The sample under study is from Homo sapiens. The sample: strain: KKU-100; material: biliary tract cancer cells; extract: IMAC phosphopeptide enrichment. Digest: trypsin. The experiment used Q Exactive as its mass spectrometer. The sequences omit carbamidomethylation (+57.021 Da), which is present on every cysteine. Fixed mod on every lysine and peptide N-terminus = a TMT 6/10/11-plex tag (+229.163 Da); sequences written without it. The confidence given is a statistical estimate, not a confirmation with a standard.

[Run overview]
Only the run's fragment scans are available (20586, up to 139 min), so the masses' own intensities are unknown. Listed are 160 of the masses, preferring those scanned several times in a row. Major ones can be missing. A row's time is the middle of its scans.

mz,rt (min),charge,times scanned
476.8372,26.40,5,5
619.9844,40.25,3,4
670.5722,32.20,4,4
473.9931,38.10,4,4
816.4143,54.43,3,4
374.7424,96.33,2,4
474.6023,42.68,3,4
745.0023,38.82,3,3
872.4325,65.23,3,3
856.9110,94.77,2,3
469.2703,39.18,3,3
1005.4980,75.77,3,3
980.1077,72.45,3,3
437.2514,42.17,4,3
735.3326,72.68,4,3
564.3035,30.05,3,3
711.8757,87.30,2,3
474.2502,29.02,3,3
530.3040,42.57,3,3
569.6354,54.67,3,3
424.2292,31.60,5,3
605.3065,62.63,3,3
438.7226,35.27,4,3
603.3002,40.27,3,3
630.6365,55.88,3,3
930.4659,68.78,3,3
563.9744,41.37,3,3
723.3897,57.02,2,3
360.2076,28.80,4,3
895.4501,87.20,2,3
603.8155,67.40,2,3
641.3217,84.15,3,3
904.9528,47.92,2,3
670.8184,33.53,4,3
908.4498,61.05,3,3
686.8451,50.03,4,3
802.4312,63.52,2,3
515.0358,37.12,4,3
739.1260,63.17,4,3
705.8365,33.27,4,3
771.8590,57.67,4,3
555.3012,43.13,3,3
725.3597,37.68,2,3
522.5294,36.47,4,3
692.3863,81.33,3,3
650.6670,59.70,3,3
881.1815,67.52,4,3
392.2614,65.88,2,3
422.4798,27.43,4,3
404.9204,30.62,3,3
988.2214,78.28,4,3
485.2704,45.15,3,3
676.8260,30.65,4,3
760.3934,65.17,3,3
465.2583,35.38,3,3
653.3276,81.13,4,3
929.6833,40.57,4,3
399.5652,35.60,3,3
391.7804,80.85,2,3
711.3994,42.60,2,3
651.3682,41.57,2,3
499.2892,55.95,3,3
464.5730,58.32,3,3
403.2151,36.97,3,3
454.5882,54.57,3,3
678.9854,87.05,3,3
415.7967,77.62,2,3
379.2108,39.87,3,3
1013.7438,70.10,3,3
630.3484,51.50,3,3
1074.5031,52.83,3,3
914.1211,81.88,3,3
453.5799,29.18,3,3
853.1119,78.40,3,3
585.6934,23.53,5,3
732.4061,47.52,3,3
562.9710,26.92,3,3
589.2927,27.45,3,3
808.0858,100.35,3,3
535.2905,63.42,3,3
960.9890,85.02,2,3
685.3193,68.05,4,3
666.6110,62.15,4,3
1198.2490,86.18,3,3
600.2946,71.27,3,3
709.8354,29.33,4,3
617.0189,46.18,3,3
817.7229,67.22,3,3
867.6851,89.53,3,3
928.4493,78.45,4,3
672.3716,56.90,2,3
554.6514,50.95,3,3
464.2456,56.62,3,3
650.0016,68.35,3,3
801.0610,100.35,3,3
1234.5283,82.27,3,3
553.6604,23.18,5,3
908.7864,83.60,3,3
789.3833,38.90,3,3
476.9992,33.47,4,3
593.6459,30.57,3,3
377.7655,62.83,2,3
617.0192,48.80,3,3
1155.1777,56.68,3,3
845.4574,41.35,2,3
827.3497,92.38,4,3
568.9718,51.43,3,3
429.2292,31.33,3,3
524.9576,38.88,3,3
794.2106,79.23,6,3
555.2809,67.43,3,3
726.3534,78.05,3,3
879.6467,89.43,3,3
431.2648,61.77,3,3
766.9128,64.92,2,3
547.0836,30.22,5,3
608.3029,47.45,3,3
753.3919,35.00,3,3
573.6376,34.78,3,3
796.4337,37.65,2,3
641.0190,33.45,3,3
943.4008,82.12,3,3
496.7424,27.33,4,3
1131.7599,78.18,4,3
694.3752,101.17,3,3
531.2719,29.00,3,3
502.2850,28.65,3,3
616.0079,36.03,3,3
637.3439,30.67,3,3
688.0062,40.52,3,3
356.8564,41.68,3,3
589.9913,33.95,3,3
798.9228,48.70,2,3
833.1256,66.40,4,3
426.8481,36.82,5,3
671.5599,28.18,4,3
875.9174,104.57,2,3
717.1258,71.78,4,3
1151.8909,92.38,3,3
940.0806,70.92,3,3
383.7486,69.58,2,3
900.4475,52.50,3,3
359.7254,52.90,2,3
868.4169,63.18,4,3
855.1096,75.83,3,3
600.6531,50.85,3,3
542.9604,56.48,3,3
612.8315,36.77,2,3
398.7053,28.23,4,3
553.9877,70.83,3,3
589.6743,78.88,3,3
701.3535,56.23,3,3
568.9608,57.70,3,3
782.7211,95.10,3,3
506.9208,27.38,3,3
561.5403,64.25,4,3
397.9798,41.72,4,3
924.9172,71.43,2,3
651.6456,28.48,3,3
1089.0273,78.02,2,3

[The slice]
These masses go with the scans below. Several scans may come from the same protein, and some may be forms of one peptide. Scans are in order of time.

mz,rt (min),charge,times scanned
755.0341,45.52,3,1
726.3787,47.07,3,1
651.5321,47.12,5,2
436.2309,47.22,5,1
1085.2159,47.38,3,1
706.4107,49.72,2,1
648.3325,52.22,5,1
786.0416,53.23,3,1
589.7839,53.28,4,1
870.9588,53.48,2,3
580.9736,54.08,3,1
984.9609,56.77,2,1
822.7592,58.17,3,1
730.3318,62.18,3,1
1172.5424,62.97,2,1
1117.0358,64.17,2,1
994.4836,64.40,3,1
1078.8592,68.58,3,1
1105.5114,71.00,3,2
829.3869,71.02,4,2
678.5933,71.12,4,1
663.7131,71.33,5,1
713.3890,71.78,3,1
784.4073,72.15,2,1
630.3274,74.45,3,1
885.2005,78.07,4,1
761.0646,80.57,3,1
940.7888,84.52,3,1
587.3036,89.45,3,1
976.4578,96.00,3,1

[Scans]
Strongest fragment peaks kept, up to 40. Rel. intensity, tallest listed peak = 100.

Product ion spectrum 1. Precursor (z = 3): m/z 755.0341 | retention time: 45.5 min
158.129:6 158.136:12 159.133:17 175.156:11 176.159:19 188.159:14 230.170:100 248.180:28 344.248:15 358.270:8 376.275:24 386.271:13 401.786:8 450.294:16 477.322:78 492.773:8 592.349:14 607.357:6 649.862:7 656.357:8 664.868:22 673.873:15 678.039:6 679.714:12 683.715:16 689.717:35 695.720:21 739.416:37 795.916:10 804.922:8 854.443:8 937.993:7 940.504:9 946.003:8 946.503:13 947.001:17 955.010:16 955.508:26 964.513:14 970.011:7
Peak assignments:
- 376.275: y1
- 477.322: y2
- 592.349: y3
- 739.416: y4
- 854.443: y5
- 386.271: b1
- 450.294: b4-H3PO4^2+
- 230.170: tag ion
Call: RKSS[+79.9663]TS[+79.9663]GSDFDTK
Estimated confidence: 0.25
Alternatives: RKSS[+79.9663]TSGS[+79.9663]DFDTK, 0.20; RKSS[+79.9663]T[+79.9663]SGSDFDTK, 0.15; RKS[+79.9663]STS[+79.9663]GSDFDTK, 0.15; another sequence or form, 0.25
Localization is not certain.
From: Transcriptional regulator ATRX (ATRX, P46100), if the peptide is right

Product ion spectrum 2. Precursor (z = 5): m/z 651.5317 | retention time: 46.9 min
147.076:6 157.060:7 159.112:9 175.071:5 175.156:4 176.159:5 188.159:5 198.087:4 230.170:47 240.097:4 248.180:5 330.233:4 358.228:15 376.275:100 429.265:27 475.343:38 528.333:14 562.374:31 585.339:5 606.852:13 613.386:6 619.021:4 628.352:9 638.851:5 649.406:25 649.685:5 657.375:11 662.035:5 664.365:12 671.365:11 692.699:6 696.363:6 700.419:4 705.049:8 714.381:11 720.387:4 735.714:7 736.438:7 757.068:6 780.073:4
Peak assignments:
- 376.275: y1
- 475.343: y2
- 562.374: y3
- 649.406: y4
- 736.438: y5
- 358.228: b1
- 429.265: b2
- 528.333: b3
- 657.375: b4
- 638.851: b7^2+
- 696.363: b8^2+
- 330.233: a1
- 147.076: internal SS-CO
- 157.060: internal SS-H2O
- 175.071: internal SS
- 230.170: tag ion
Call: QAVEM[+15.9949]KN[+0.9840]DKS[+79.9663]EEEQSSSSVK
Estimated confidence: 0.75
Alternatives: QAVEM[+15.9949]KNDKSEEEQS[+79.9663]SSSVK at M+1, 0.05; another sequence or form, 0.20
From: Heterogeneous nuclear ribonucleoproteins C1/C2 (HNRNPC, P07910)

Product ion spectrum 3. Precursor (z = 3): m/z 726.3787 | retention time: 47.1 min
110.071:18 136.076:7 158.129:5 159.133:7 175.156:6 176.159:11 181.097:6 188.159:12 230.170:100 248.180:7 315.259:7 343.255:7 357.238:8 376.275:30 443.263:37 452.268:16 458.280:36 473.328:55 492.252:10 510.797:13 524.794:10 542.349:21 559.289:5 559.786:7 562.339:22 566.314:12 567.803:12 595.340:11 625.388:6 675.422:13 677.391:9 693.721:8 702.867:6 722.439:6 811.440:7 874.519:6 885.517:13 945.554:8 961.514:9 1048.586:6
Peak assignments:
- 376.275: y1
- 562.339: y3
- 675.422: y4
- 874.519: y6
- 945.554: y7
- 343.255: b1
- 458.280: b2
- 595.340: b3
- 811.440: y12-H3PO4^2+
- 567.803: b7-H3PO4^2+
- 702.867: b10-H3PO4^2+
- 315.259: a1
- 693.721: precursor-H3PO4^3+
- 110.071: H immonium
- 136.076: Y immonium
- 230.170: tag ion
Call: IDHYRHT[+79.9663]AAQLGEK
Estimated confidence: 0.99
From: Solute carrier family 12 member 2 (SLC12A2, P55011)

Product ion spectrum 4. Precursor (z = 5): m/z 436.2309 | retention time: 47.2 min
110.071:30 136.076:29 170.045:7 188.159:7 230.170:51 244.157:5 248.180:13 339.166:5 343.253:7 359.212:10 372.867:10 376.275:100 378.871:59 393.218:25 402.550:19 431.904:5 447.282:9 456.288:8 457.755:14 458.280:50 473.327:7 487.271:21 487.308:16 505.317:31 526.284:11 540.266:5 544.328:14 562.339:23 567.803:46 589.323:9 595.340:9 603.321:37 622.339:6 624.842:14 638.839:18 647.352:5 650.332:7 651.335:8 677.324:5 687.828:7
Same neutral mass as scan 3, in a different charge state and at about the same time. The peaks in common include scan 3's b1, b2, b3, y1 and y3.
Peak assignments:
- 376.275: y1
- 505.317: y2
- 562.339: y3
- 343.253: b1
- 458.280: b2
- 595.340: b3
- 457.755: b5^2+
- 526.284: b6^2+
- 687.828: b9^2+
- 487.308: y2-H2O
- 244.157: y2-H2O^2+
- 544.328: y3-H2O
- 567.803: b7-H3PO4^2+
- 603.321: b8-H3PO4^2+
- 638.839: b9-H3PO4^2+
- 110.071: H immonium
- 136.076: Y immonium
- 230.170: tag ion
Call: IDHYRHT[+79.9663]AAQLGEK
Estimated confidence: 0.99
From: Solute carrier family 12 member 2 (SLC12A2, P55011)

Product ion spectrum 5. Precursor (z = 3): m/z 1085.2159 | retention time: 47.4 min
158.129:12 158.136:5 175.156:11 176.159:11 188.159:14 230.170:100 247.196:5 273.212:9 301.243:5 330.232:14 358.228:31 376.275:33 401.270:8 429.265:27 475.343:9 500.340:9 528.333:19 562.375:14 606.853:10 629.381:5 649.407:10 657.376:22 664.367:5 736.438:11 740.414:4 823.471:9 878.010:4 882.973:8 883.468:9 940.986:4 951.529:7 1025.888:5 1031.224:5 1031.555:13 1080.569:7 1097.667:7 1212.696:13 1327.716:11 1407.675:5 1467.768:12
Peak assignments:
- 376.275: y1
- 475.343: y2
- 562.375: y3
- 649.407: y4
- 736.438: y5
- 823.471: y6
- 951.529: y7
- 1080.569: y8
- 358.228: b1
- 429.265: b2
- 528.333: b3
- 657.376: b4
- 1407.675: y11-H3PO4
- 882.973: y12-H3PO4^2+
- 740.414: b5-CH4SO
- 1097.667: b6-CH4SO
- 330.232: a1
- 401.270: a2
- 500.340: a3
- 629.381: a4
- 230.170: tag ion
- 883.468: y12-H3PO4^2+ isotope
Call: QAVEM[+15.9949]KNDKS[+79.9663]EEEQSSSSVK at M+1
Estimated confidence: 0.65
Alternatives: QAVEM[+15.9949]KN[+0.9840]DKS[+79.9663]EEEQSSSSVK, 0.30
The 1 Da shift has two readings: isotope or deamidation.
From: Heterogeneous nuclear ribonucleoproteins C1/C2 (HNRNPC, P07910)

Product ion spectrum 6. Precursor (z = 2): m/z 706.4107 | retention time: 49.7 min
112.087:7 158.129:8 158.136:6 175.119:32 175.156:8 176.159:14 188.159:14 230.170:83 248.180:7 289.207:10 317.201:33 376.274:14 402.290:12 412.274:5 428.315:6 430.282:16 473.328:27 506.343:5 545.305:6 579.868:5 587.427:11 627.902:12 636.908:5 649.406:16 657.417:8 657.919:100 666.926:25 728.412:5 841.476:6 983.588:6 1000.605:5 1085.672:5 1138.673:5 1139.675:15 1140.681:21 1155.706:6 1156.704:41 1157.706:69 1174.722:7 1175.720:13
Peak assignments:
- 175.119: y1
- 545.305: y4
- 587.427: b1
- 506.343: b5-H3PO4^2+
- 657.417: precursor-H3PO4^2+
- 112.087: R-NH3 immonium
- 230.170: tag ion
Call: KS[+79.9663]ILEQR
Estimated confidence: 0.50
Alternatives: S[+79.9663]KLQLER, 0.05; another sequence or form, 0.45
Another sequence also explains some of the peaks.

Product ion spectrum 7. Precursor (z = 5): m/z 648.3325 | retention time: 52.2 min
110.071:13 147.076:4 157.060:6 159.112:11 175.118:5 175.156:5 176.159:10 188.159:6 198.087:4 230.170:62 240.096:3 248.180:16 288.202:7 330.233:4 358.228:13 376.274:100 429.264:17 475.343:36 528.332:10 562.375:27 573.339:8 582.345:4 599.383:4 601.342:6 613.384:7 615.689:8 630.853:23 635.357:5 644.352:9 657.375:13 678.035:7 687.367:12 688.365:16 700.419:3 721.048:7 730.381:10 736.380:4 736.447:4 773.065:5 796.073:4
Peak assignments:
- 376.274: y1
- 475.343: y2
- 562.375: y3
- 358.228: b1
- 429.264: b2
- 528.332: b3
- 657.375: b4
- 573.339: b6^2+
- 630.853: b7^2+
- 688.365: b8^2+
- 736.380: b13^3+
- 330.233: a1
- 230.170: tag ion
Call: QAVEMKN[+0.9840]DKSEEEQS[+79.9663]SSSVK
Estimated confidence: 0.85
Alternatives: another sequence or form, 0.15
From: Heterogeneous nuclear ribonucleoproteins C1/C2 (HNRNPC, P07910)

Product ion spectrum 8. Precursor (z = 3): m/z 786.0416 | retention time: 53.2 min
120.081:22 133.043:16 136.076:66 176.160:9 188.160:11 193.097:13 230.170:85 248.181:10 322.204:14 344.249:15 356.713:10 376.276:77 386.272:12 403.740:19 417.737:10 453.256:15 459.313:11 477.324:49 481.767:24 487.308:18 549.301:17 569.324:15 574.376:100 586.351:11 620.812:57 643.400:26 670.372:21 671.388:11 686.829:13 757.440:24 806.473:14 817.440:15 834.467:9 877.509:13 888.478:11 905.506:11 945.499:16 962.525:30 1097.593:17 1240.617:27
Peak assignments:
- 376.276: y1
- 477.324: y2
- 574.376: y3
- 386.272: b1
- 586.351: b3
- 834.467: b5
- 417.737: b5^2+
- 905.506: b6
- 453.256: b6^2+
- 962.525: b7
- 481.767: b7^2+
- 1240.617: b9
- 620.812: b9^2+
- 459.313: y2-H2O
- 643.400: y4-H3PO4
- 322.204: y4-H3PO4^2+
- 757.440: y5-H3PO4
- 569.324: b3-NH3
- 670.372: b4-NH3
- 817.440: b5-NH3
- 888.478: b6-NH3
- 945.499: b7-NH3
- 806.473: a5
- 877.509: a6
- 120.081: F immonium
- 133.043: C(cam) immonium
- 136.076: Y immonium
- 230.170: tag ion
Call: RAETFAGYDCTNS[+79.9663]PTK
Estimated confidence: 0.99
From: Rho guanine nucleotide exchange factor 18 (ARHGEF18, Q6ZSZ5)

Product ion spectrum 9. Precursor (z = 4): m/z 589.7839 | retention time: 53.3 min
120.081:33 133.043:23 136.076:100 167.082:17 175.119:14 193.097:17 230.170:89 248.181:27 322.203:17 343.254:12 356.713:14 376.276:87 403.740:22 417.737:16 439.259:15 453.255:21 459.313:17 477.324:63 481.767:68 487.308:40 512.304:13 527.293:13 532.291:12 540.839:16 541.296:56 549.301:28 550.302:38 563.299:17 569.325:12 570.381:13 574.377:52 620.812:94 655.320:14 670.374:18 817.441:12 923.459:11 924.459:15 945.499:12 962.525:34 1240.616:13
The same neutral mass as scan 8, at another charge and at about the same time. The peaks in common include that scan's b6^2+, b7, b7^2+, b9, b9^2+, y1, y2 and y3.
Peak assignments:
- 376.276: y1
- 477.324: y2
- 574.377: y3
- 417.737: b5^2+
- 453.255: b6^2+
- 962.525: b7
- 481.767: b7^2+
- 563.299: b8^2+
- 1240.616: b9
- 620.812: b9^2+
- 459.313: y2-H2O
- 322.203: y4-H3PO4^2+
- 569.325: b3-NH3
- 670.374: b4-NH3
- 817.441: b5-NH3
- 945.499: b7-NH3
- 120.081: F immonium
- 133.043: C(cam) immonium
- 136.076: Y immonium
- 230.170: tag ion
Call: RAETFAGYDCTNS[+79.9663]PTK
Estimated confidence: 0.95
From: Rho guanine nucleotide exchange factor 18 (ARHGEF18, Q6ZSZ5)

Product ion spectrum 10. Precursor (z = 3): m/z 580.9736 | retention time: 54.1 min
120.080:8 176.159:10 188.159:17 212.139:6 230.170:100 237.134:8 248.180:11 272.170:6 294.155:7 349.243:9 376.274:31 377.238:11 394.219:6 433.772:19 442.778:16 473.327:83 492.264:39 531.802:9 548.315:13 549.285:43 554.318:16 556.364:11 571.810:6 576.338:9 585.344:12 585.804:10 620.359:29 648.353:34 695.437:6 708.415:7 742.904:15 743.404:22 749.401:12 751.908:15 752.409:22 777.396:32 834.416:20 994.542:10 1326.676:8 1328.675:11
Peak assignments:
- 376.274: y1
- 473.327: y2
- 377.238: b1
- 492.264: b2
- 549.285: b3
- 648.353: b4
- 777.396: b5
- 834.416: b6
- 556.364: y3-H3PO4
- 433.772: y6-H3PO4^2+
- 576.338: y9-H3PO4^2+
- 585.804: b9-H3PO4^2+
- 349.243: a1
- 620.359: a4
- 749.401: a5
- 548.315: precursor-H3PO4^3+
- 120.080: F immonium
- 230.170: tag ion
Call: FDGVEGPRT[+79.9663]PK
Estimated confidence: 0.99
From: La-related protein 1 (LARP1, Q6PKG0)

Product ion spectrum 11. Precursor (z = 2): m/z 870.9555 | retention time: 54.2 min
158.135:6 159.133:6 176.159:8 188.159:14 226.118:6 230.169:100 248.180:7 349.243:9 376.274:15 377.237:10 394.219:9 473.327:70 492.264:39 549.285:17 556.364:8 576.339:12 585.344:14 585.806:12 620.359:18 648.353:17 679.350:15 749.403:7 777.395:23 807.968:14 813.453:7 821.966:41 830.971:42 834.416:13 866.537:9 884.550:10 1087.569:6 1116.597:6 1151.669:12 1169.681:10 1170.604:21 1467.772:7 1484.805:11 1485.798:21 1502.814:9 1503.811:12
The same neutral mass as scan 10, at another charge and at about the same time. The peaks in common include that scan's b1, b2, b3, b4, b5, b6, y1 and y2.
Peak assignments:
- 376.274: y1
- 473.327: y2
- 377.237: b1
- 492.264: b2
- 549.285: b3
- 648.353: b4
- 777.395: b5
- 834.416: b6
- 1087.569: b8
- 556.364: y3-H3PO4
- 866.537: y6-H3PO4
- 1151.669: y9-H3PO4
- 576.339: y9-H3PO4^2+
- 1170.604: b9-H3PO4
- 585.806: b9-H3PO4^2+
- 349.243: a1
- 620.359: a4
- 749.403: a5
- 821.966: precursor-H3PO4^2+
- 230.169: tag ion
Call: FDGVEGPRT[+79.9663]PK
Estimated confidence: 0.99
From: La-related protein 1 (LARP1, Q6PKG0)

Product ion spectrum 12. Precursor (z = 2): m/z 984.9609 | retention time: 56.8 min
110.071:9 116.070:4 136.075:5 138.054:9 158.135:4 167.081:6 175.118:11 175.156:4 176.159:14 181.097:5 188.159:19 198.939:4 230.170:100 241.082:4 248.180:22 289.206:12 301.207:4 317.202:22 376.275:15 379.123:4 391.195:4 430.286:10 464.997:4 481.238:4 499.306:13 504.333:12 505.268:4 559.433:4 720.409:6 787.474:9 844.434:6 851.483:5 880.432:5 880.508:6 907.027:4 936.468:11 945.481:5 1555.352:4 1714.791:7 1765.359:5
Peak assignments:
- 376.275: y1
- 504.333: y2
- 720.409: y4
- 880.432: y5
- 317.202: b1
- 430.286: b2
- 499.306: b3-H3PO4
- 844.434: b7-H3PO4
- 289.206: a1
- 230.170: tag ion
Call: SLS[+79.9663]SGSNFCSEQK
Estimated confidence: 0.80
Alternatives: SLSS[+79.9663]GSNFCSEQK, 0.10; SLSSGS[+79.9663]NFCSEQK, 0.10
Localization is not certain.
From: Methyl-CpG-binding domain protein 4 (MBD4, O95243)

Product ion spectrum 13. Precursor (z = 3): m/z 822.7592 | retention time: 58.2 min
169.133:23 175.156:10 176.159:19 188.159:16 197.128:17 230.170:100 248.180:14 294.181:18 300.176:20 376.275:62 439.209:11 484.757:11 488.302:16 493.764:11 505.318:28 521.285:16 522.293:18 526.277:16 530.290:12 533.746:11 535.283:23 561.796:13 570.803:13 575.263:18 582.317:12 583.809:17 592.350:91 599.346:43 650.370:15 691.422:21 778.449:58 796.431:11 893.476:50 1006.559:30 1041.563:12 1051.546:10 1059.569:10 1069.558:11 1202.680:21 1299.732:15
Peak assignments:
- 376.275: y1
- 505.318: y2
- 592.350: y3
- 691.422: y4
- 778.449: y5
- 893.476: y6
- 1006.559: y7
- 1202.680: y9
- 1299.732: y10
- 650.370: y10^2+
- 533.746: b8^2+
- 599.346: b4-H3PO4
- 300.176: b4-H3PO4^2+
- 439.209: b6-H2O^2+
- 484.757: b8-H3PO4^2+
- 1069.558: b9-H3PO4
- 535.283: b9-H3PO4^2+
- 575.263: b9-H2O^2+
- 583.809: b10-H3PO4^2+
- 169.133: internal PV-CO
- 197.128: internal PV
- 294.181: internal PPV
- 522.293: internal PPVID
- 230.170: tag ion
Call: SGRS[+79.9663]PTGNTPPVIDSVSEK
Estimated confidence: 0.85
Alternatives: S[+79.9663]GRSPTGNTPPVIDSVSEK, 0.10
Localization is not certain.
From: Adenomatous polyposis coli protein (APC, P25054)

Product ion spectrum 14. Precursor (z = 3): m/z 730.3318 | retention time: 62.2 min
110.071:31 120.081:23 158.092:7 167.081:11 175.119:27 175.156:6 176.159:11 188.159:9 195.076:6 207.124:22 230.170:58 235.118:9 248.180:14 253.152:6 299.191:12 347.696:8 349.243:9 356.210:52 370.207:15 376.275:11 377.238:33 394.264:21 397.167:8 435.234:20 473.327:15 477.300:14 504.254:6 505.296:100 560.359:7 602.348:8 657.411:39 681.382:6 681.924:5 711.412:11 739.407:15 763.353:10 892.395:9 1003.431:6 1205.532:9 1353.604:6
Peak assignments:
- 175.119: y1
- 435.234: y3
- 377.238: b1
- 505.296: b2
- 602.348: b3
- 739.407: b4
- 370.207: b4^2+
- 158.092: y1-NH3
- 504.254: y4-H3PO4
- 763.353: y6-H3PO4
- 892.395: y7-H3PO4
- 1205.532: y10-H3PO4
- 349.243: a1
- 477.300: a2
- 711.412: a4
- 207.124: internal PH-CO
- 235.118: internal PH
- 110.071: H immonium
- 120.081: F immonium
- 230.170: tag ion
Call: FQPHFGQQECVS[+79.9663]PYR
Estimated confidence: 0.99
From: Adenomatous polyposis coli protein (APC, P25054)

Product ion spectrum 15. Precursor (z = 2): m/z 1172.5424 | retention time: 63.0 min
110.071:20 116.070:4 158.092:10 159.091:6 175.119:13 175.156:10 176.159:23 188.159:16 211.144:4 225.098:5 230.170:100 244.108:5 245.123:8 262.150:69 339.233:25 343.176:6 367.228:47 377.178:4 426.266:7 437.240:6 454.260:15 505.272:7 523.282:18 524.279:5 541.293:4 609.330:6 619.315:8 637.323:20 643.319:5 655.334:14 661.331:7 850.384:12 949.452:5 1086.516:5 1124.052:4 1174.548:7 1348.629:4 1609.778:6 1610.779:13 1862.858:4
Peak assignments:
- 175.119: y1
- 262.150: y2
- 377.178: y3
- 850.384: y7
- 949.452: y8
- 1086.516: y9
- 367.228: b1
- 454.260: b2
- 541.293: b3
- 655.334: b4
- 158.092: y1-NH3
- 245.123: y2-NH3
- 523.282: b3-H2O
- 637.323: b4-H2O
- 339.233: a1
- 426.266: a2
- 211.144: internal PL
- 244.108: internal GW
- 343.176: internal VGW
- 437.240: internal PPLE
- 110.071: H immonium
- 159.091: W immonium
- 230.170: tag ion
Call: HSSNPPLES[+79.9663]HVGWVMDSR
Estimated confidence: 0.95
From: La-related protein 1 (LARP1, Q6PKG0)

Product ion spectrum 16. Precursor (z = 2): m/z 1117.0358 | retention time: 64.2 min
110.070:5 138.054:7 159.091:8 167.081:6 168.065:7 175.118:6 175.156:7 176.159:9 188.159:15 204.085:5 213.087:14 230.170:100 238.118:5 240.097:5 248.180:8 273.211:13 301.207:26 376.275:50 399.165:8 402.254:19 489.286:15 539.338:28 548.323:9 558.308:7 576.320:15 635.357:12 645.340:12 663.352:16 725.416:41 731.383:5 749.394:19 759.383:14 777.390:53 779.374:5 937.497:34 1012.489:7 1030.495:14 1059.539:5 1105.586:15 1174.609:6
Peak assignments:
- 376.275: y1
- 539.338: y2
- 725.416: y3
- 937.497: y5
- 1105.586: y7
- 301.207: b1
- 402.254: b2
- 489.286: b3
- 576.320: b4
- 663.352: b5
- 777.390: b6
- 1174.609: y8-H3PO4
- 558.308: b4-H2O
- 645.340: b5-H2O
- 759.383: b6-H2O
- 1030.495: b9-H3PO4
- 273.211: a1
- 548.323: a4
- 635.357: a5
- 749.394: a6
- 213.087: internal PD
- 399.165: internal PDW
- 159.091: W immonium
- 230.170: tag ion
Call: ATSSSNPSS[+79.9663]PAPDWYK
Estimated confidence: 0.90
Alternatives: ATSSSNPS[+79.9663]SPAPDWYK, 0.05
Localization is not certain.
From: Transcriptional regulator ATRX (ATRX, P46100)

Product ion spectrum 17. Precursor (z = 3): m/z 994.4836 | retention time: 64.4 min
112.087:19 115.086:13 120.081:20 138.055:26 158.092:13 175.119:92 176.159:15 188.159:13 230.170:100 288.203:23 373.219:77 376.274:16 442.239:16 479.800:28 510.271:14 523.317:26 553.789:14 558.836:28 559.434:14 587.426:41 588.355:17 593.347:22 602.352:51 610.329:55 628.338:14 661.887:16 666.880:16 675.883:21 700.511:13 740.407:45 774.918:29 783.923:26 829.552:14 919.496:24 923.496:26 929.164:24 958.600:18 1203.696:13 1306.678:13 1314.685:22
Peak assignments:
- 175.119: y1
- 373.219: y3
- 587.426: b1
- 700.511: b2
- 829.552: b3
- 958.600: b4
- 479.800: b4^2+
- 523.317: b5^2+
- 558.836: b6^2+
- 1203.696: b7
- 602.352: b7^2+
- 675.883: b8^2+
- 740.407: b9^2+
- 783.923: b10^2+
- 158.092: y1-NH3
- 442.239: y4-H3PO4
- 610.329: y6-H3PO4
- 593.347: b7-H2O^2+
- 666.880: b8-H2O^2+
- 774.918: b10-H2O^2+
- 923.496: b13-H3PO4^2+
- 559.434: a1
- 112.087: R-NH3 immonium
- 120.081: F immonium
- 230.170: tag ion
Call: KLEESASFESLS[+79.9663]PSSRPAS[+79.9663]PTR
Estimated confidence: 0.35
Alternatives: KLEESASFESLSPSS[+79.9663]RPAS[+79.9663]PTR, 0.20; KLEESASFESLSPS[+79.9663]SRPAS[+79.9663]PTR, 0.20; KLEESASFES[+79.9663]LSPSSRPAS[+79.9663]PTR, 0.15
Localization is not certain.
From: Adenomatous polyposis coli protein (APC, P25054)

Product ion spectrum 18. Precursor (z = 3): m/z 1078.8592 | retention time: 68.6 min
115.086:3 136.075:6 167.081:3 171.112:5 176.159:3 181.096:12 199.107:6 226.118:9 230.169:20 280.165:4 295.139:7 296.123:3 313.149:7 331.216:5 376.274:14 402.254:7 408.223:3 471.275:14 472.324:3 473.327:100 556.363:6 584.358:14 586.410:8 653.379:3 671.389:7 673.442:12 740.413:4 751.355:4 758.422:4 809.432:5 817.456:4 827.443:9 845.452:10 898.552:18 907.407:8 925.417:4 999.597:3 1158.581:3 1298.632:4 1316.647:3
Peak assignments:
- 376.274: y1
- 473.327: y2
- 586.410: y3
- 673.442: y4
- 898.552: y6
- 999.597: y7
- 331.216: b1
- 402.254: b2
- 471.275: b3-H3PO4
- 584.358: b4-H3PO4
- 671.389: b5-H3PO4
- 751.355: b5-H2O
- 758.422: b6-H3PO4
- 845.452: b7-H3PO4
- 925.417: b7-H2O
- 1158.581: b10-H3PO4
- 1316.647: b12-H3PO4
- 171.112: internal TP-CO
- 181.096: internal TP-H2O
- 199.107: internal TP
- 226.118: internal PQ
- 295.139: internal PQS-H2O
- 313.149: internal PQS
- 136.075: Y immonium
- 230.169: tag ion
Call: TAS[+79.9663]ISSSPSEGTPTVGSYGCTPQSLPK
Estimated confidence: 0.98
From: La-related protein 1 (LARP1, Q6PKG0)

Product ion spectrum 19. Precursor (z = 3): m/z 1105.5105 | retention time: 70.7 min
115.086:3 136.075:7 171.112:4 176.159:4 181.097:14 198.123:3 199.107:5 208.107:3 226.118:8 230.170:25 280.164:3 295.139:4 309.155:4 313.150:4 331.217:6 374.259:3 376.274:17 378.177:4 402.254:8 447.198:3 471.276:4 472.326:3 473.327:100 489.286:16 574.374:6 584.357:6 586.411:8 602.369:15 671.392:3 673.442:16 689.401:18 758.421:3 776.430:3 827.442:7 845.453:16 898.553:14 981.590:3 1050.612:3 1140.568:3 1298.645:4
Relative to scan 18, this peptide measures about 79.95 Da heavier. Recurring here: that scan's b1, b2, y1, y2, y3, y4 and y6.
Peak assignments:
- 376.274: y1
- 473.327: y2
- 586.411: y3
- 673.442: y4
- 898.553: y6
- 331.217: b1
- 402.254: b2
- 489.286: b3
- 602.369: b4
- 689.401: b5
- 776.430: b6
- 981.590: y7-H3PO4
- 471.276: b3-H2O
- 584.357: b4-H2O
- 671.392: b5-H2O
- 758.421: b6-H2O
- 845.453: b7-H3PO4
- 374.259: a2
- 574.374: a4
- 171.112: internal TP-CO
- 181.097: internal TP-H2O
- 198.123: internal PQ-CO
- 199.107: internal TP
- 226.118: internal PQ
- 295.139: internal PQS-H2O
- 313.150: internal PQS
- 136.075: Y immonium
- 230.170: tag ion
Call: TASISSS[+79.9663]PSEGTPTVGSYGCT[+79.9663]PQSLPK
Estimated confidence: 0.55
Alternatives: TASISSS[+79.9663]PSEGT[+79.9663]PTVGSYGCTPQSLPK, 0.10; TASISSSPSEGT[+79.9663]PTVGSYGCT[+79.9663]PQSLPK, 0.05; TASISSS[+79.9663]PSEGTPTVGS[+79.9663]YGCTPQSLPK, 0.05; another sequence or form, 0.25
Localization is not certain.
From: La-related protein 1 (LARP1, Q6PKG0), if the peptide is right

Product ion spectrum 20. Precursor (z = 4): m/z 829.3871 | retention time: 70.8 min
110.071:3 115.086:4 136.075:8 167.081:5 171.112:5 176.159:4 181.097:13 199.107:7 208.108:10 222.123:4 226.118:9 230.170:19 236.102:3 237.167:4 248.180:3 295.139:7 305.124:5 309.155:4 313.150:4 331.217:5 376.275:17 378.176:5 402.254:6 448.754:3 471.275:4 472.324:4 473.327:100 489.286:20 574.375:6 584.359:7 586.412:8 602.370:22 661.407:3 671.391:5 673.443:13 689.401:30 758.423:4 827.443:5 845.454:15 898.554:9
Peak assignments:
- 376.275: y1
- 473.327: y2
- 237.167: y2^2+
- 586.412: y3
- 673.443: y4
- 898.554: y6
- 331.217: b1
- 402.254: b2
- 489.286: b3
- 602.370: b4
- 689.401: b5
- 471.275: b3-H2O
- 584.359: b4-H2O
- 671.391: b5-H2O
- 758.423: b6-H2O
- 845.454: b7-H3PO4
- 574.375: a4
- 661.407: a5
- 171.112: internal PT-CO
- 181.097: internal PT-H2O
- 199.107: internal PT
- 226.118: internal PQ
- 295.139: internal PQS-H2O
- 313.150: internal PQS
- 136.075: Y immonium
- 230.170: tag ion
Call: TASISSS[+79.9663]PSEGT[+79.9663]PTVGSYGCTPQSLPK
Estimated confidence: 0.20
Alternatives: TASISSS[+79.9663]PSEGTPTVGSYGCT[+79.9663]PQSLPK, 0.15; TASISS[+79.9663]SPSEGT[+79.9663]PTVGSYGCTPQSLPK, 0.05; TASISS[+79.9663]SPSEGTPTVGSYGCT[+79.9663]PQSLPK, 0.05; another sequence or form, 0.55
Localization is not certain.
From: La-related protein 1 (LARP1, Q6PKG0), if the peptide is right

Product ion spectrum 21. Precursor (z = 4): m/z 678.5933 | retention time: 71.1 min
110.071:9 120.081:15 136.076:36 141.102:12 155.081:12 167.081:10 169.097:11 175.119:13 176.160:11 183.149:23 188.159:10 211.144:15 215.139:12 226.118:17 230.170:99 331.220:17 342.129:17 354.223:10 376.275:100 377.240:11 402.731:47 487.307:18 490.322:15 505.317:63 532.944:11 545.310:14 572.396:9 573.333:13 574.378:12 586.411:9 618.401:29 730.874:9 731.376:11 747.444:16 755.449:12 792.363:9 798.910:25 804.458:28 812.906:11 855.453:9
Peak assignments:
- 376.275: y1
- 505.317: y2
- 618.401: y3
- 747.444: y4
- 804.458: b5
- 402.731: b5^2+
- 487.307: y2-H2O
- 573.333: b3-NH3
- 730.874: b12-H3PO4^2+
- 120.081: F immonium
- 136.076: Y immonium
- 230.170: tag ion
- 731.376: b12-H3PO4^2+ isotope
Call: RGFVN[+0.9840]GS[+79.9663]RESTGYLEELEK at M+1
Estimated confidence: 0.85
Alternatives: another sequence or form, 0.15
From: Adenomatous polyposis coli protein (APC, P25054)

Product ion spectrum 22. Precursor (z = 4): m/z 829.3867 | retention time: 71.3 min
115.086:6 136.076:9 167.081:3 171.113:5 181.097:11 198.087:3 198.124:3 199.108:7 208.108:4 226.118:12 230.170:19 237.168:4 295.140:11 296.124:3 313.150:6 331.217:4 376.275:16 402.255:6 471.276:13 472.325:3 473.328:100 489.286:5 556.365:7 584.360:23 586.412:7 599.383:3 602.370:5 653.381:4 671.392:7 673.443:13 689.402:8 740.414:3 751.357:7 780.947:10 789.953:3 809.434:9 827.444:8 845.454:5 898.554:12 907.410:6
Peak assignments:
- 376.275: y1
- 473.328: y2
- 237.168: y2^2+
- 586.412: y3
- 673.443: y4
- 898.554: y6
- 331.217: b1
- 402.255: b2
- 489.286: b3
- 602.370: b4
- 689.402: b5
- 471.276: b3-H2O
- 584.360: b4-H2O
- 671.392: b5-H2O
- 845.454: b7-H3PO4
- 171.113: internal PT-CO
- 181.097: internal PT-H2O
- 198.124: internal PQ-CO
- 199.108: internal PT
- 226.118: internal PQ
- 295.140: internal PQS-H2O
- 313.150: internal PQS
- 136.076: Y immonium
- 230.170: tag ion
Call: TASISSS[+79.9663]PSEGT[+79.9663]PTVGSYGCTPQSLPK
Estimated confidence: 0.20
Alternatives: TASISSS[+79.9663]PSEGTPTVGSYGCT[+79.9663]PQSLPK, 0.15; TASISS[+79.9663]SPSEGT[+79.9663]PTVGSYGCTPQSLPK, 0.10; TASISS[+79.9663]SPSEGTPTVGSYGCT[+79.9663]PQSLPK, 0.05; another sequence or form, 0.50
Localization is not certain.
From: La-related protein 1 (LARP1, Q6PKG0), if the peptide is right

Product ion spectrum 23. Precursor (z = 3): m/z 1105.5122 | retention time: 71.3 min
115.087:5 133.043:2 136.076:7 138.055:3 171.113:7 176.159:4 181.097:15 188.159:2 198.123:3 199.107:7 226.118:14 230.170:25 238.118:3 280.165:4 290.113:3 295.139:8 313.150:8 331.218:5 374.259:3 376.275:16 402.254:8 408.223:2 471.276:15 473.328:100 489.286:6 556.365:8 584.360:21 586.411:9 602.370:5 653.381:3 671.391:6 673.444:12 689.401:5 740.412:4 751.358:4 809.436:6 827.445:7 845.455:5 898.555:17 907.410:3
Peak assignments:
- 376.275: y1
- 473.328: y2
- 586.411: y3
- 673.444: y4
- 898.555: y6
- 331.218: b1
- 402.254: b2
- 489.286: b3
- 602.370: b4
- 689.401: b5
- 471.276: b3-H2O
- 584.360: b4-H2O
- 671.391: b5-H2O
- 845.455: b7-H3PO4
- 374.259: a2
- 171.113: internal TP-CO
- 181.097: internal TP-H2O
- 198.123: internal PQ-CO
- 199.107: internal TP
- 226.118: internal PQ
- 295.139: internal PQS-H2O
- 313.150: internal PQS
- 133.043: C(cam) immonium
- 136.076: Y immonium
- 230.170: tag ion
Call: TASISSS[+79.9663]PSEGTPTVGSYGCT[+79.9663]PQSLPK
Estimated confidence: 0.20
Alternatives: TASISSS[+79.9663]PSEGT[+79.9663]PTVGSYGCTPQSLPK, 0.15; TASISS[+79.9663]SPSEGTPTVGSYGCT[+79.9663]PQSLPK, 0.10; TASISSS[+79.9663]PSEGTPTVGS[+79.9663]YGCTPQSLPK, 0.05; another sequence or form, 0.50
Localization is not certain.
From: La-related protein 1 (LARP1, Q6PKG0), if the peptide is right

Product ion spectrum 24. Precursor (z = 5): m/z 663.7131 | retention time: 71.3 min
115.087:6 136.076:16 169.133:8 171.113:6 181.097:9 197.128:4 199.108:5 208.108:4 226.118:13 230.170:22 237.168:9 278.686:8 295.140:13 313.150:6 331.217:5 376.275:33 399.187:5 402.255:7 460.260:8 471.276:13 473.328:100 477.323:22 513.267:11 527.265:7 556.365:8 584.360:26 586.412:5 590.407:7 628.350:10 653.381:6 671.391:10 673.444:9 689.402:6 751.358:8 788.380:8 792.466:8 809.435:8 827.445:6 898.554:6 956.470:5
Peak assignments:
- 376.275: y1
- 473.328: y2
- 237.168: y2^2+
- 586.412: y3
- 673.444: y4
- 898.554: y6
- 331.217: b1
- 402.255: b2
- 471.276: b3-H3PO4
- 584.360: b4-H3PO4
- 671.391: b5-H3PO4
- 751.358: b5-H2O
- 171.113: internal TP-CO
- 181.097: internal TP-H2O
- 199.108: internal TP
- 226.118: internal PQ
- 295.140: internal PQS-H2O
- 313.150: internal PQS
- 136.076: Y immonium
- 230.170: tag ion
Call: TAS[+79.9663]ISSS[+79.9663]PSEGTPTVGSYGCTPQSLPK
Estimated confidence: 0.25
Alternatives: TASISSS[+79.9663]PSEGT[+79.9663]PTVGSYGCTPQSLPK, 0.05; TAS[+79.9663]ISS[+79.9663]SPSEGTPTVGSYGCTPQSLPK, 0.05; TASISSS[+79.9663]PSEGTPTVGSYGCT[+79.9663]PQSLPK, 0.05; another sequence or form, 0.60
Localization is not certain.
From: La-related protein 1 (LARP1, Q6PKG0), if the peptide is right

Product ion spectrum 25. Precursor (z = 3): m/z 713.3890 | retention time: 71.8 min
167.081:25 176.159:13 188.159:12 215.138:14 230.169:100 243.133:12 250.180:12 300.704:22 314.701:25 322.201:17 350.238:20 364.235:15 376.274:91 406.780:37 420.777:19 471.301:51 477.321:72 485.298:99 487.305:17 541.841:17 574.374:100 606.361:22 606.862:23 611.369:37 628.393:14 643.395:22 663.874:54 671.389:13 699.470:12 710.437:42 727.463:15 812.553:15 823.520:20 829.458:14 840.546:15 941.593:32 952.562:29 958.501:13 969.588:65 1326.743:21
Peak assignments:
- 376.274: y1
- 477.321: y2
- 574.374: y3
- 250.180: b2^2+
- 628.393: b3
- 314.701: b3^2+
- 727.463: b4
- 364.235: b4^2+
- 840.546: b5
- 420.777: b5^2+
- 969.588: b6
- 485.298: b6^2+
- 541.841: b7^2+
- 606.361: b8^2+
- 1326.743: b9
- 663.874: b9^2+
- 643.395: y4-H3PO4
- 322.201: y4-H3PO4^2+
- 829.458: y6-H3PO4
- 958.501: y7-H3PO4
- 611.369: b3-NH3
- 710.437: b4-NH3
- 823.520: b5-NH3
- 952.562: b6-NH3
- 699.470: a4
- 812.553: a5
- 941.593: a6
- 215.138: internal IE-CO
- 243.133: internal IE
- 230.169: tag ion
- 606.862: b8^2+ isotope
Call: LREVIEIEDAS[+79.9663]PTK
Estimated confidence: 0.99
From: Transcriptional regulator ATRX (ATRX, P46100)

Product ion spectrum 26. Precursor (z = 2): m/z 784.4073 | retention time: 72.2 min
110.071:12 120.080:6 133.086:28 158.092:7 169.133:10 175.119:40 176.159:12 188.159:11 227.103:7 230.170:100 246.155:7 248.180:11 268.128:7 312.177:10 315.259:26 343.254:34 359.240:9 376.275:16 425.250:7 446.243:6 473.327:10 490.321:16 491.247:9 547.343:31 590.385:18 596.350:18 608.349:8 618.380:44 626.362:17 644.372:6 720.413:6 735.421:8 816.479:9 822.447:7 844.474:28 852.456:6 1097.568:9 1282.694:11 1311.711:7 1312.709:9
Peak assignments:
- 175.119: y1
- 246.155: y2
- 359.240: y3
- 343.254: b1
- 490.321: b2
- 547.343: b3
- 618.380: b4
- 844.474: b6
- 158.092: y1-NH3
- 626.362: y6-H3PO4
- 852.456: y8-H3PO4
- 315.259: a1
- 590.385: a4
- 816.479: a6
- 735.421: precursor-H3PO4^2+
- 227.103: internal PE
- 120.080: F immonium
- 230.170: tag ion
Call: LFGAPEPS[+79.9663]TIAR
Estimated confidence: 0.50
Alternatives: LFGAPEPST[+79.9663]IAR, 0.45
Localization is not certain.
From: La-related protein 1 (LARP1, Q6PKG0)

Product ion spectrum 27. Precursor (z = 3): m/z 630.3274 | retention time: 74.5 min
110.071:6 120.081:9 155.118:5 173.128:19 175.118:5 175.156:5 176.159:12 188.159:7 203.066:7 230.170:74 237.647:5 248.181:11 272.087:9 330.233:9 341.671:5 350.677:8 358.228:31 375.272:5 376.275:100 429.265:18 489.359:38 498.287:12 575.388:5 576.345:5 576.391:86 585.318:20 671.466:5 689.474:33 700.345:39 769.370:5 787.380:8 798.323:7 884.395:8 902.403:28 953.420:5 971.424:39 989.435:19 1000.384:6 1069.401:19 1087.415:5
Peak assignments:
- 376.275: y1
- 489.359: y2
- 576.391: y3
- 689.474: y4
- 358.228: b1
- 429.265: b2
- 798.323: b5
- 1000.384: b7
- 1087.415: b8
- 671.466: y4-H2O
- 498.287: b3-H3PO4
- 585.318: b4-H3PO4
- 700.345: b5-H3PO4
- 787.380: b6-H3PO4
- 902.403: b7-H3PO4
- 989.435: b8-H3PO4
- 1069.401: b8-H2O
- 330.233: a1
- 203.066: internal SD
- 230.170: tag ion
Call: QAS[+79.9663]SDSDSILSLK
Estimated confidence: 0.85
Alternatives: QASS[+79.9663]DSDSILSLK, 0.15
Localization is not certain.
From: Adenomatous polyposis coli protein (APC, P25054)

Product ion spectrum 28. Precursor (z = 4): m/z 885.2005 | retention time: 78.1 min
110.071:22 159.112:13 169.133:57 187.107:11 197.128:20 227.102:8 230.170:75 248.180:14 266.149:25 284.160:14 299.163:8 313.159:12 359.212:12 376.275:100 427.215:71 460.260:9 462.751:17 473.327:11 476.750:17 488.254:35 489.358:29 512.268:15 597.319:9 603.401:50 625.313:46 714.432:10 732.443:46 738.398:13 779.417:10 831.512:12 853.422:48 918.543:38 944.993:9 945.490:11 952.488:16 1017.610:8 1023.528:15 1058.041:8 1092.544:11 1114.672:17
Peak assignments:
- 376.275: y1
- 489.358: y2
- 603.401: y3
- 732.443: y4
- 831.512: y5
- 918.543: y6
- 1017.610: y7
- 1114.672: y8
- 359.212: b1
- 488.254: b2
- 625.313: b3
- 313.159: b3^2+
- 738.398: b4
- 853.422: b5
- 427.215: b5^2+
- 952.488: b6
- 476.750: b6^2+
- 1023.528: b7
- 512.268: b7^2+
- 714.432: y4-H2O
- 1092.544: b8-H3PO4
- 460.260: a2
- 597.319: a3
- 159.112: internal VS-CO
- 169.133: internal PV-CO
- 187.107: internal VS
- 197.128: internal PV
- 227.102: internal PE
- 266.149: internal PVS-H2O
- 284.160: internal PVS
- 110.071: H immonium
- 230.170: tag ion
Call: EEHLDVAS[+79.9663]PDKASS[+79.9663]PELPVSVENIK
Estimated confidence: 0.65
Alternatives: EEHLDVASPDKAS[+79.9663]S[+79.9663]PELPVSVENIK, 0.15; EEHLDVAS[+79.9663]PDKAS[+79.9663]SPELPVSVENIK, 0.15
Localization is not certain.
From: Lethal(3)malignant brain tumor-like protein 2 (L3MBTL2, Q969R5)

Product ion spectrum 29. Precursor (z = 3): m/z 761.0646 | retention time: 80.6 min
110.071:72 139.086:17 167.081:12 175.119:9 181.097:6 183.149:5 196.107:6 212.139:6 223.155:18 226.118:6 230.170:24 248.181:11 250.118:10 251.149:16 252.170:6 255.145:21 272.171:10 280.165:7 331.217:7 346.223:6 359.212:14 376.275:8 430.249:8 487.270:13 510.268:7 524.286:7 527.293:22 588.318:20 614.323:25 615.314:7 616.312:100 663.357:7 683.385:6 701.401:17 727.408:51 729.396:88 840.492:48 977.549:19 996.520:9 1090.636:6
Peak assignments:
- 175.119: y1
- 272.171: y2
- 527.293: y5
- 614.323: y6
- 727.408: y7
- 840.492: y8
- 977.549: y9
- 1090.636: y10
- 359.212: b1
- 430.249: b2
- 487.270: b3
- 616.312: b4
- 729.396: b5
- 255.145: y2-NH3
- 510.268: y5-NH3
- 996.520: b8-H3PO4
- 331.217: a1
- 588.318: a4
- 701.401: a5
- 223.155: internal LH-CO
- 251.149: internal LH
- 110.071: H immonium
- 230.170: tag ion
Call: EAGELPTS[+79.9663]PLHLLSPGTPR
Estimated confidence: 0.70
Alternatives: EAGELPT[+79.9663]SPLHLLSPGTPR, 0.25
Localization is not certain.
From: Lethal(3)malignant brain tumor-like protein 2 (L3MBTL2, Q969R5)

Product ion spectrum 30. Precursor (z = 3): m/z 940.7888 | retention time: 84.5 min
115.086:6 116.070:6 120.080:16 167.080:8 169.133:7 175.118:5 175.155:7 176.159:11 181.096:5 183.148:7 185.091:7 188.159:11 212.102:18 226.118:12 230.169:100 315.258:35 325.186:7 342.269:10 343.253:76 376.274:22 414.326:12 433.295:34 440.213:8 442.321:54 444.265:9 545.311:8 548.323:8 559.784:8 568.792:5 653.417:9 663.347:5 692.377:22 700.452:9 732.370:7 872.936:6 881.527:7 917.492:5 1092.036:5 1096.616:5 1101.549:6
Peak assignments:
- 376.274: y1
- 433.295: y2
- 548.323: y3
- 663.347: y4
- 343.253: b1
- 442.321: b2
- 653.417: b4
- 881.527: b6
- 1096.616: b9
- 732.370: y5-H3PO4
- 559.784: y8-H3PO4^2+
- 315.258: a1
- 414.326: a2
- 212.102: internal PN
- 325.186: internal PNI
- 440.213: internal PNID
- 230.169: tag ion
Call: IVPNIDAGSIIS[+79.9663]DTERS[+79.9663]DDGK
Estimated confidence: 0.70
Alternatives: IVPNIDAGSIIS[+79.9663]DT[+79.9663]ERSDDGK, 0.15; IVPNIDAGS[+79.9663]IISDTERS[+79.9663]DDGK, 0.05; IVPNIDAGSIISDT[+79.9663]ERS[+79.9663]DDGK, 0.05
Localization is not certain.
From: Neurobeachin (NBEA, Q8NFP9)

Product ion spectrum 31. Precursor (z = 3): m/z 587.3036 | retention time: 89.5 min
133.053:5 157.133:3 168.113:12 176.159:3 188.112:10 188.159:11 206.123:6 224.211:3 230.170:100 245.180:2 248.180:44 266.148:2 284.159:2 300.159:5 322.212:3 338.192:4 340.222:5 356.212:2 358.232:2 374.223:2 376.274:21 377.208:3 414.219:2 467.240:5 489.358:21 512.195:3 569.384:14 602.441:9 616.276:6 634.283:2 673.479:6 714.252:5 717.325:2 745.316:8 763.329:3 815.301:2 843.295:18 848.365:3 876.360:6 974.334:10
Peak assignments:
- 376.274: y1
- 489.358: y2
- 245.180: y2^2+
- 602.441: y3
- 673.479: y4
- 512.195: b2
- 714.252: b4
- 843.295: b5
- 974.334: b6
- 414.219: b2-H3PO4
- 616.276: b4-H3PO4
- 745.316: b5-H3PO4
- 876.360: b6-H3PO4
- 815.301: a5
- 230.170: tag ion
Call: S[+79.9663]DSDEMLAILK
Estimated confidence: 0.80
Alternatives: SDS[+79.9663]DEMLAILK, 0.15
Localization is not certain.
From: Transcriptional regulator ATRX (ATRX, P46100)

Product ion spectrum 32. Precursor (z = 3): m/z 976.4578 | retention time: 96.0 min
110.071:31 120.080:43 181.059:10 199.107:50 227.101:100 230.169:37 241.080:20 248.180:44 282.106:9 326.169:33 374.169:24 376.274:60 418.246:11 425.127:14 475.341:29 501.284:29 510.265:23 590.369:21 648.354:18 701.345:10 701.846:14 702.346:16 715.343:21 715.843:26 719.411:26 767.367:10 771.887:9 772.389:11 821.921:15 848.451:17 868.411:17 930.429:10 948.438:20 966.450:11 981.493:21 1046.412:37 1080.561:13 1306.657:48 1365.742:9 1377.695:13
Peak assignments:
- 510.265: y4
- 767.367: y6
- 868.411: y7
- 981.493: y8
- 1080.561: y9
- 1306.657: y11
- 1377.695: y12
- 418.246: b2
- 501.284: b3-H3PO4
- 648.354: b4-H3PO4
- 966.450: b7-H3PO4
- 1046.412: b7-H2O
- 326.169: internal PEV
- 374.169: internal PEF
- 120.080: F immonium
- 230.169: tag ion
Call: TST[+79.9663]FCGTPEFLAPEVLTQEAYTR
Estimated confidence: 0.75
Alternatives: TS[+79.9663]TFCGTPEFLAPEVLTQEAYTR, 0.05; TSTFCGT[+79.9663]PEFLAPEVLTQEAYTR, 0.05
Localization is not certain.
From: Serine/threonine-protein kinase N3 (PKN3, Q6P5Z2)

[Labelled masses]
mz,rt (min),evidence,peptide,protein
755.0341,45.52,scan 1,RKSS[+79.9663]TS[+79.9663]GSDFDTK (only a guess),"ATRX, if the peptide is right"
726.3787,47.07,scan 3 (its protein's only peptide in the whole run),IDHYRHT[+79.9663]AAQLGEK,SLC12A2 (rests on one peptide)
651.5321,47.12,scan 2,QAVEM[+15.9949]KN[+0.9840]DKS[+79.9663]EEEQSSSSVK (modification uncertain),HNRNPC
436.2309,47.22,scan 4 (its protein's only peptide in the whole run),IDHYRHT[+79.9663]AAQLGEK,SLC12A2 (rests on one peptide)
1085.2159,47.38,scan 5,QAVEM[+15.9949]KNDKS[+79.9663]EEEQSSSSVK at M+1 (uncertain),HNRNPC
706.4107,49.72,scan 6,KS[+79.9663]ILEQR (uncertain),-
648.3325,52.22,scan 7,QAVEMKN[+0.9840]DKSEEEQS[+79.9663]SSSVK,HNRNPC
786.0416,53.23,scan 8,RAETFAGYDCTNS[+79.9663]PTK,ARHGEF18
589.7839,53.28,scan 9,RAETFAGYDCTNS[+79.9663]PTK,ARHGEF18
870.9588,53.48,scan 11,FDGVEGPRT[+79.9663]PK,LARP1
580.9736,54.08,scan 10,FDGVEGPRT[+79.9663]PK,LARP1
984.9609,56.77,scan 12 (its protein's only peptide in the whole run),SLS[+79.9663]SGSNFCSEQK (site uncertain),MBD4 (rests on one peptide)
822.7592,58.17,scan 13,SGRS[+79.9663]PTGNTPPVIDSVSEK (site uncertain),APC
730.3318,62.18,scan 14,FQPHFGQQECVS[+79.9663]PYR,APC
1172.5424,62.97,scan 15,HSSNPPLES[+79.9663]HVGWVMDSR,LARP1
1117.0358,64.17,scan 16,ATSSSNPSS[+79.9663]PAPDWYK (site uncertain),ATRX
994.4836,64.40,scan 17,KLEESASFESLS[+79.9663]PSSRPAS[+79.9663]PTR (site uncertain),APC
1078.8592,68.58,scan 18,TAS[+79.9663]ISSSPSEGTPTVGSYGCTPQSLPK,LARP1
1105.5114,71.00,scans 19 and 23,TASISSS[+79.9663]PSEGTPTVGSYGCT[+79.9663]PQSLPK (uncertain),"LARP1, if the peptide is right"
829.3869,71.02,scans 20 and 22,TASISSS[+79.9663]PSEGT[+79.9663]PTVGSYGCTPQSLPK (only a guess),"LARP1, if the peptide is right"
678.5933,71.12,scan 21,RGFVN[+0.9840]GS[+79.9663]RESTGYLEELEK at M+1,APC
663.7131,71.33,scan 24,TAS[+79.9663]ISSS[+79.9663]PSEGTPTVGSYGCTPQSLPK (only a guess),"LARP1, if the peptide is right"
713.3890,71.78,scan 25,LREVIEIEDAS[+79.9663]PTK,ATRX
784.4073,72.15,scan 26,LFGAPEPS[+79.9663]TIAR (site uncertain),LARP1
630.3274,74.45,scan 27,QAS[+79.9663]SDSDSILSLK (site uncertain),APC
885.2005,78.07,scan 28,EEHLDVAS[+79.9663]PDKASS[+79.9663]PELPVSVENIK (site uncertain),L3MBTL2
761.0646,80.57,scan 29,EAGELPTS[+79.9663]PLHLLSPGTPR (site uncertain),L3MBTL2
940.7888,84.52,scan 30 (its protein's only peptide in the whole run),IVPNIDAGSIIS[+79.9663]DTERS[+79.9663]DDGK (site uncertain),NBEA (rests on one peptide)
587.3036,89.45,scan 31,S[+79.9663]DSDEMLAILK (site uncertain),ATRX
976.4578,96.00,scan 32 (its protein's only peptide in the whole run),TST[+79.9663]FCGTPEFLAPEVLTQEAYTR (site uncertain),PKN3 (rests on one peptide)

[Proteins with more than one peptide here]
- Scans 10, 11, 15, 18 and 26: 4 peptides of La-related protein 1 (LARP1, Q6PKG0). These scans cover residues 368-378, 754-765, 822-839 and 845-871 of its 1096 residues. Scans 19, 20, 22, 23 and 24 may belong here too.
- Scans 13, 14, 17, 21 and 27: 5 peptides of Adenomatous polyposis coli protein (APC, P25054). These scans cover residues 121-139, 1089-1103, 2127-2139, 2455-2476 and 2671-2689 of its 2843 residues.
- Scans 16, 25 and 31: 3 peptides of Transcriptional regulator ATRX (ATRX, P46100). These scans cover residues 729-739, 1517-1530 and 1988-2003 of its 2492 residues. Scan 1 may belong here too.
- Scans 28 and 29: 2 peptides of Lethal(3)malignant brain tumor-like protein 2 (L3MBTL2, Q969R5). These scans cover residues 60-78 and 676-700 of its 705 residues.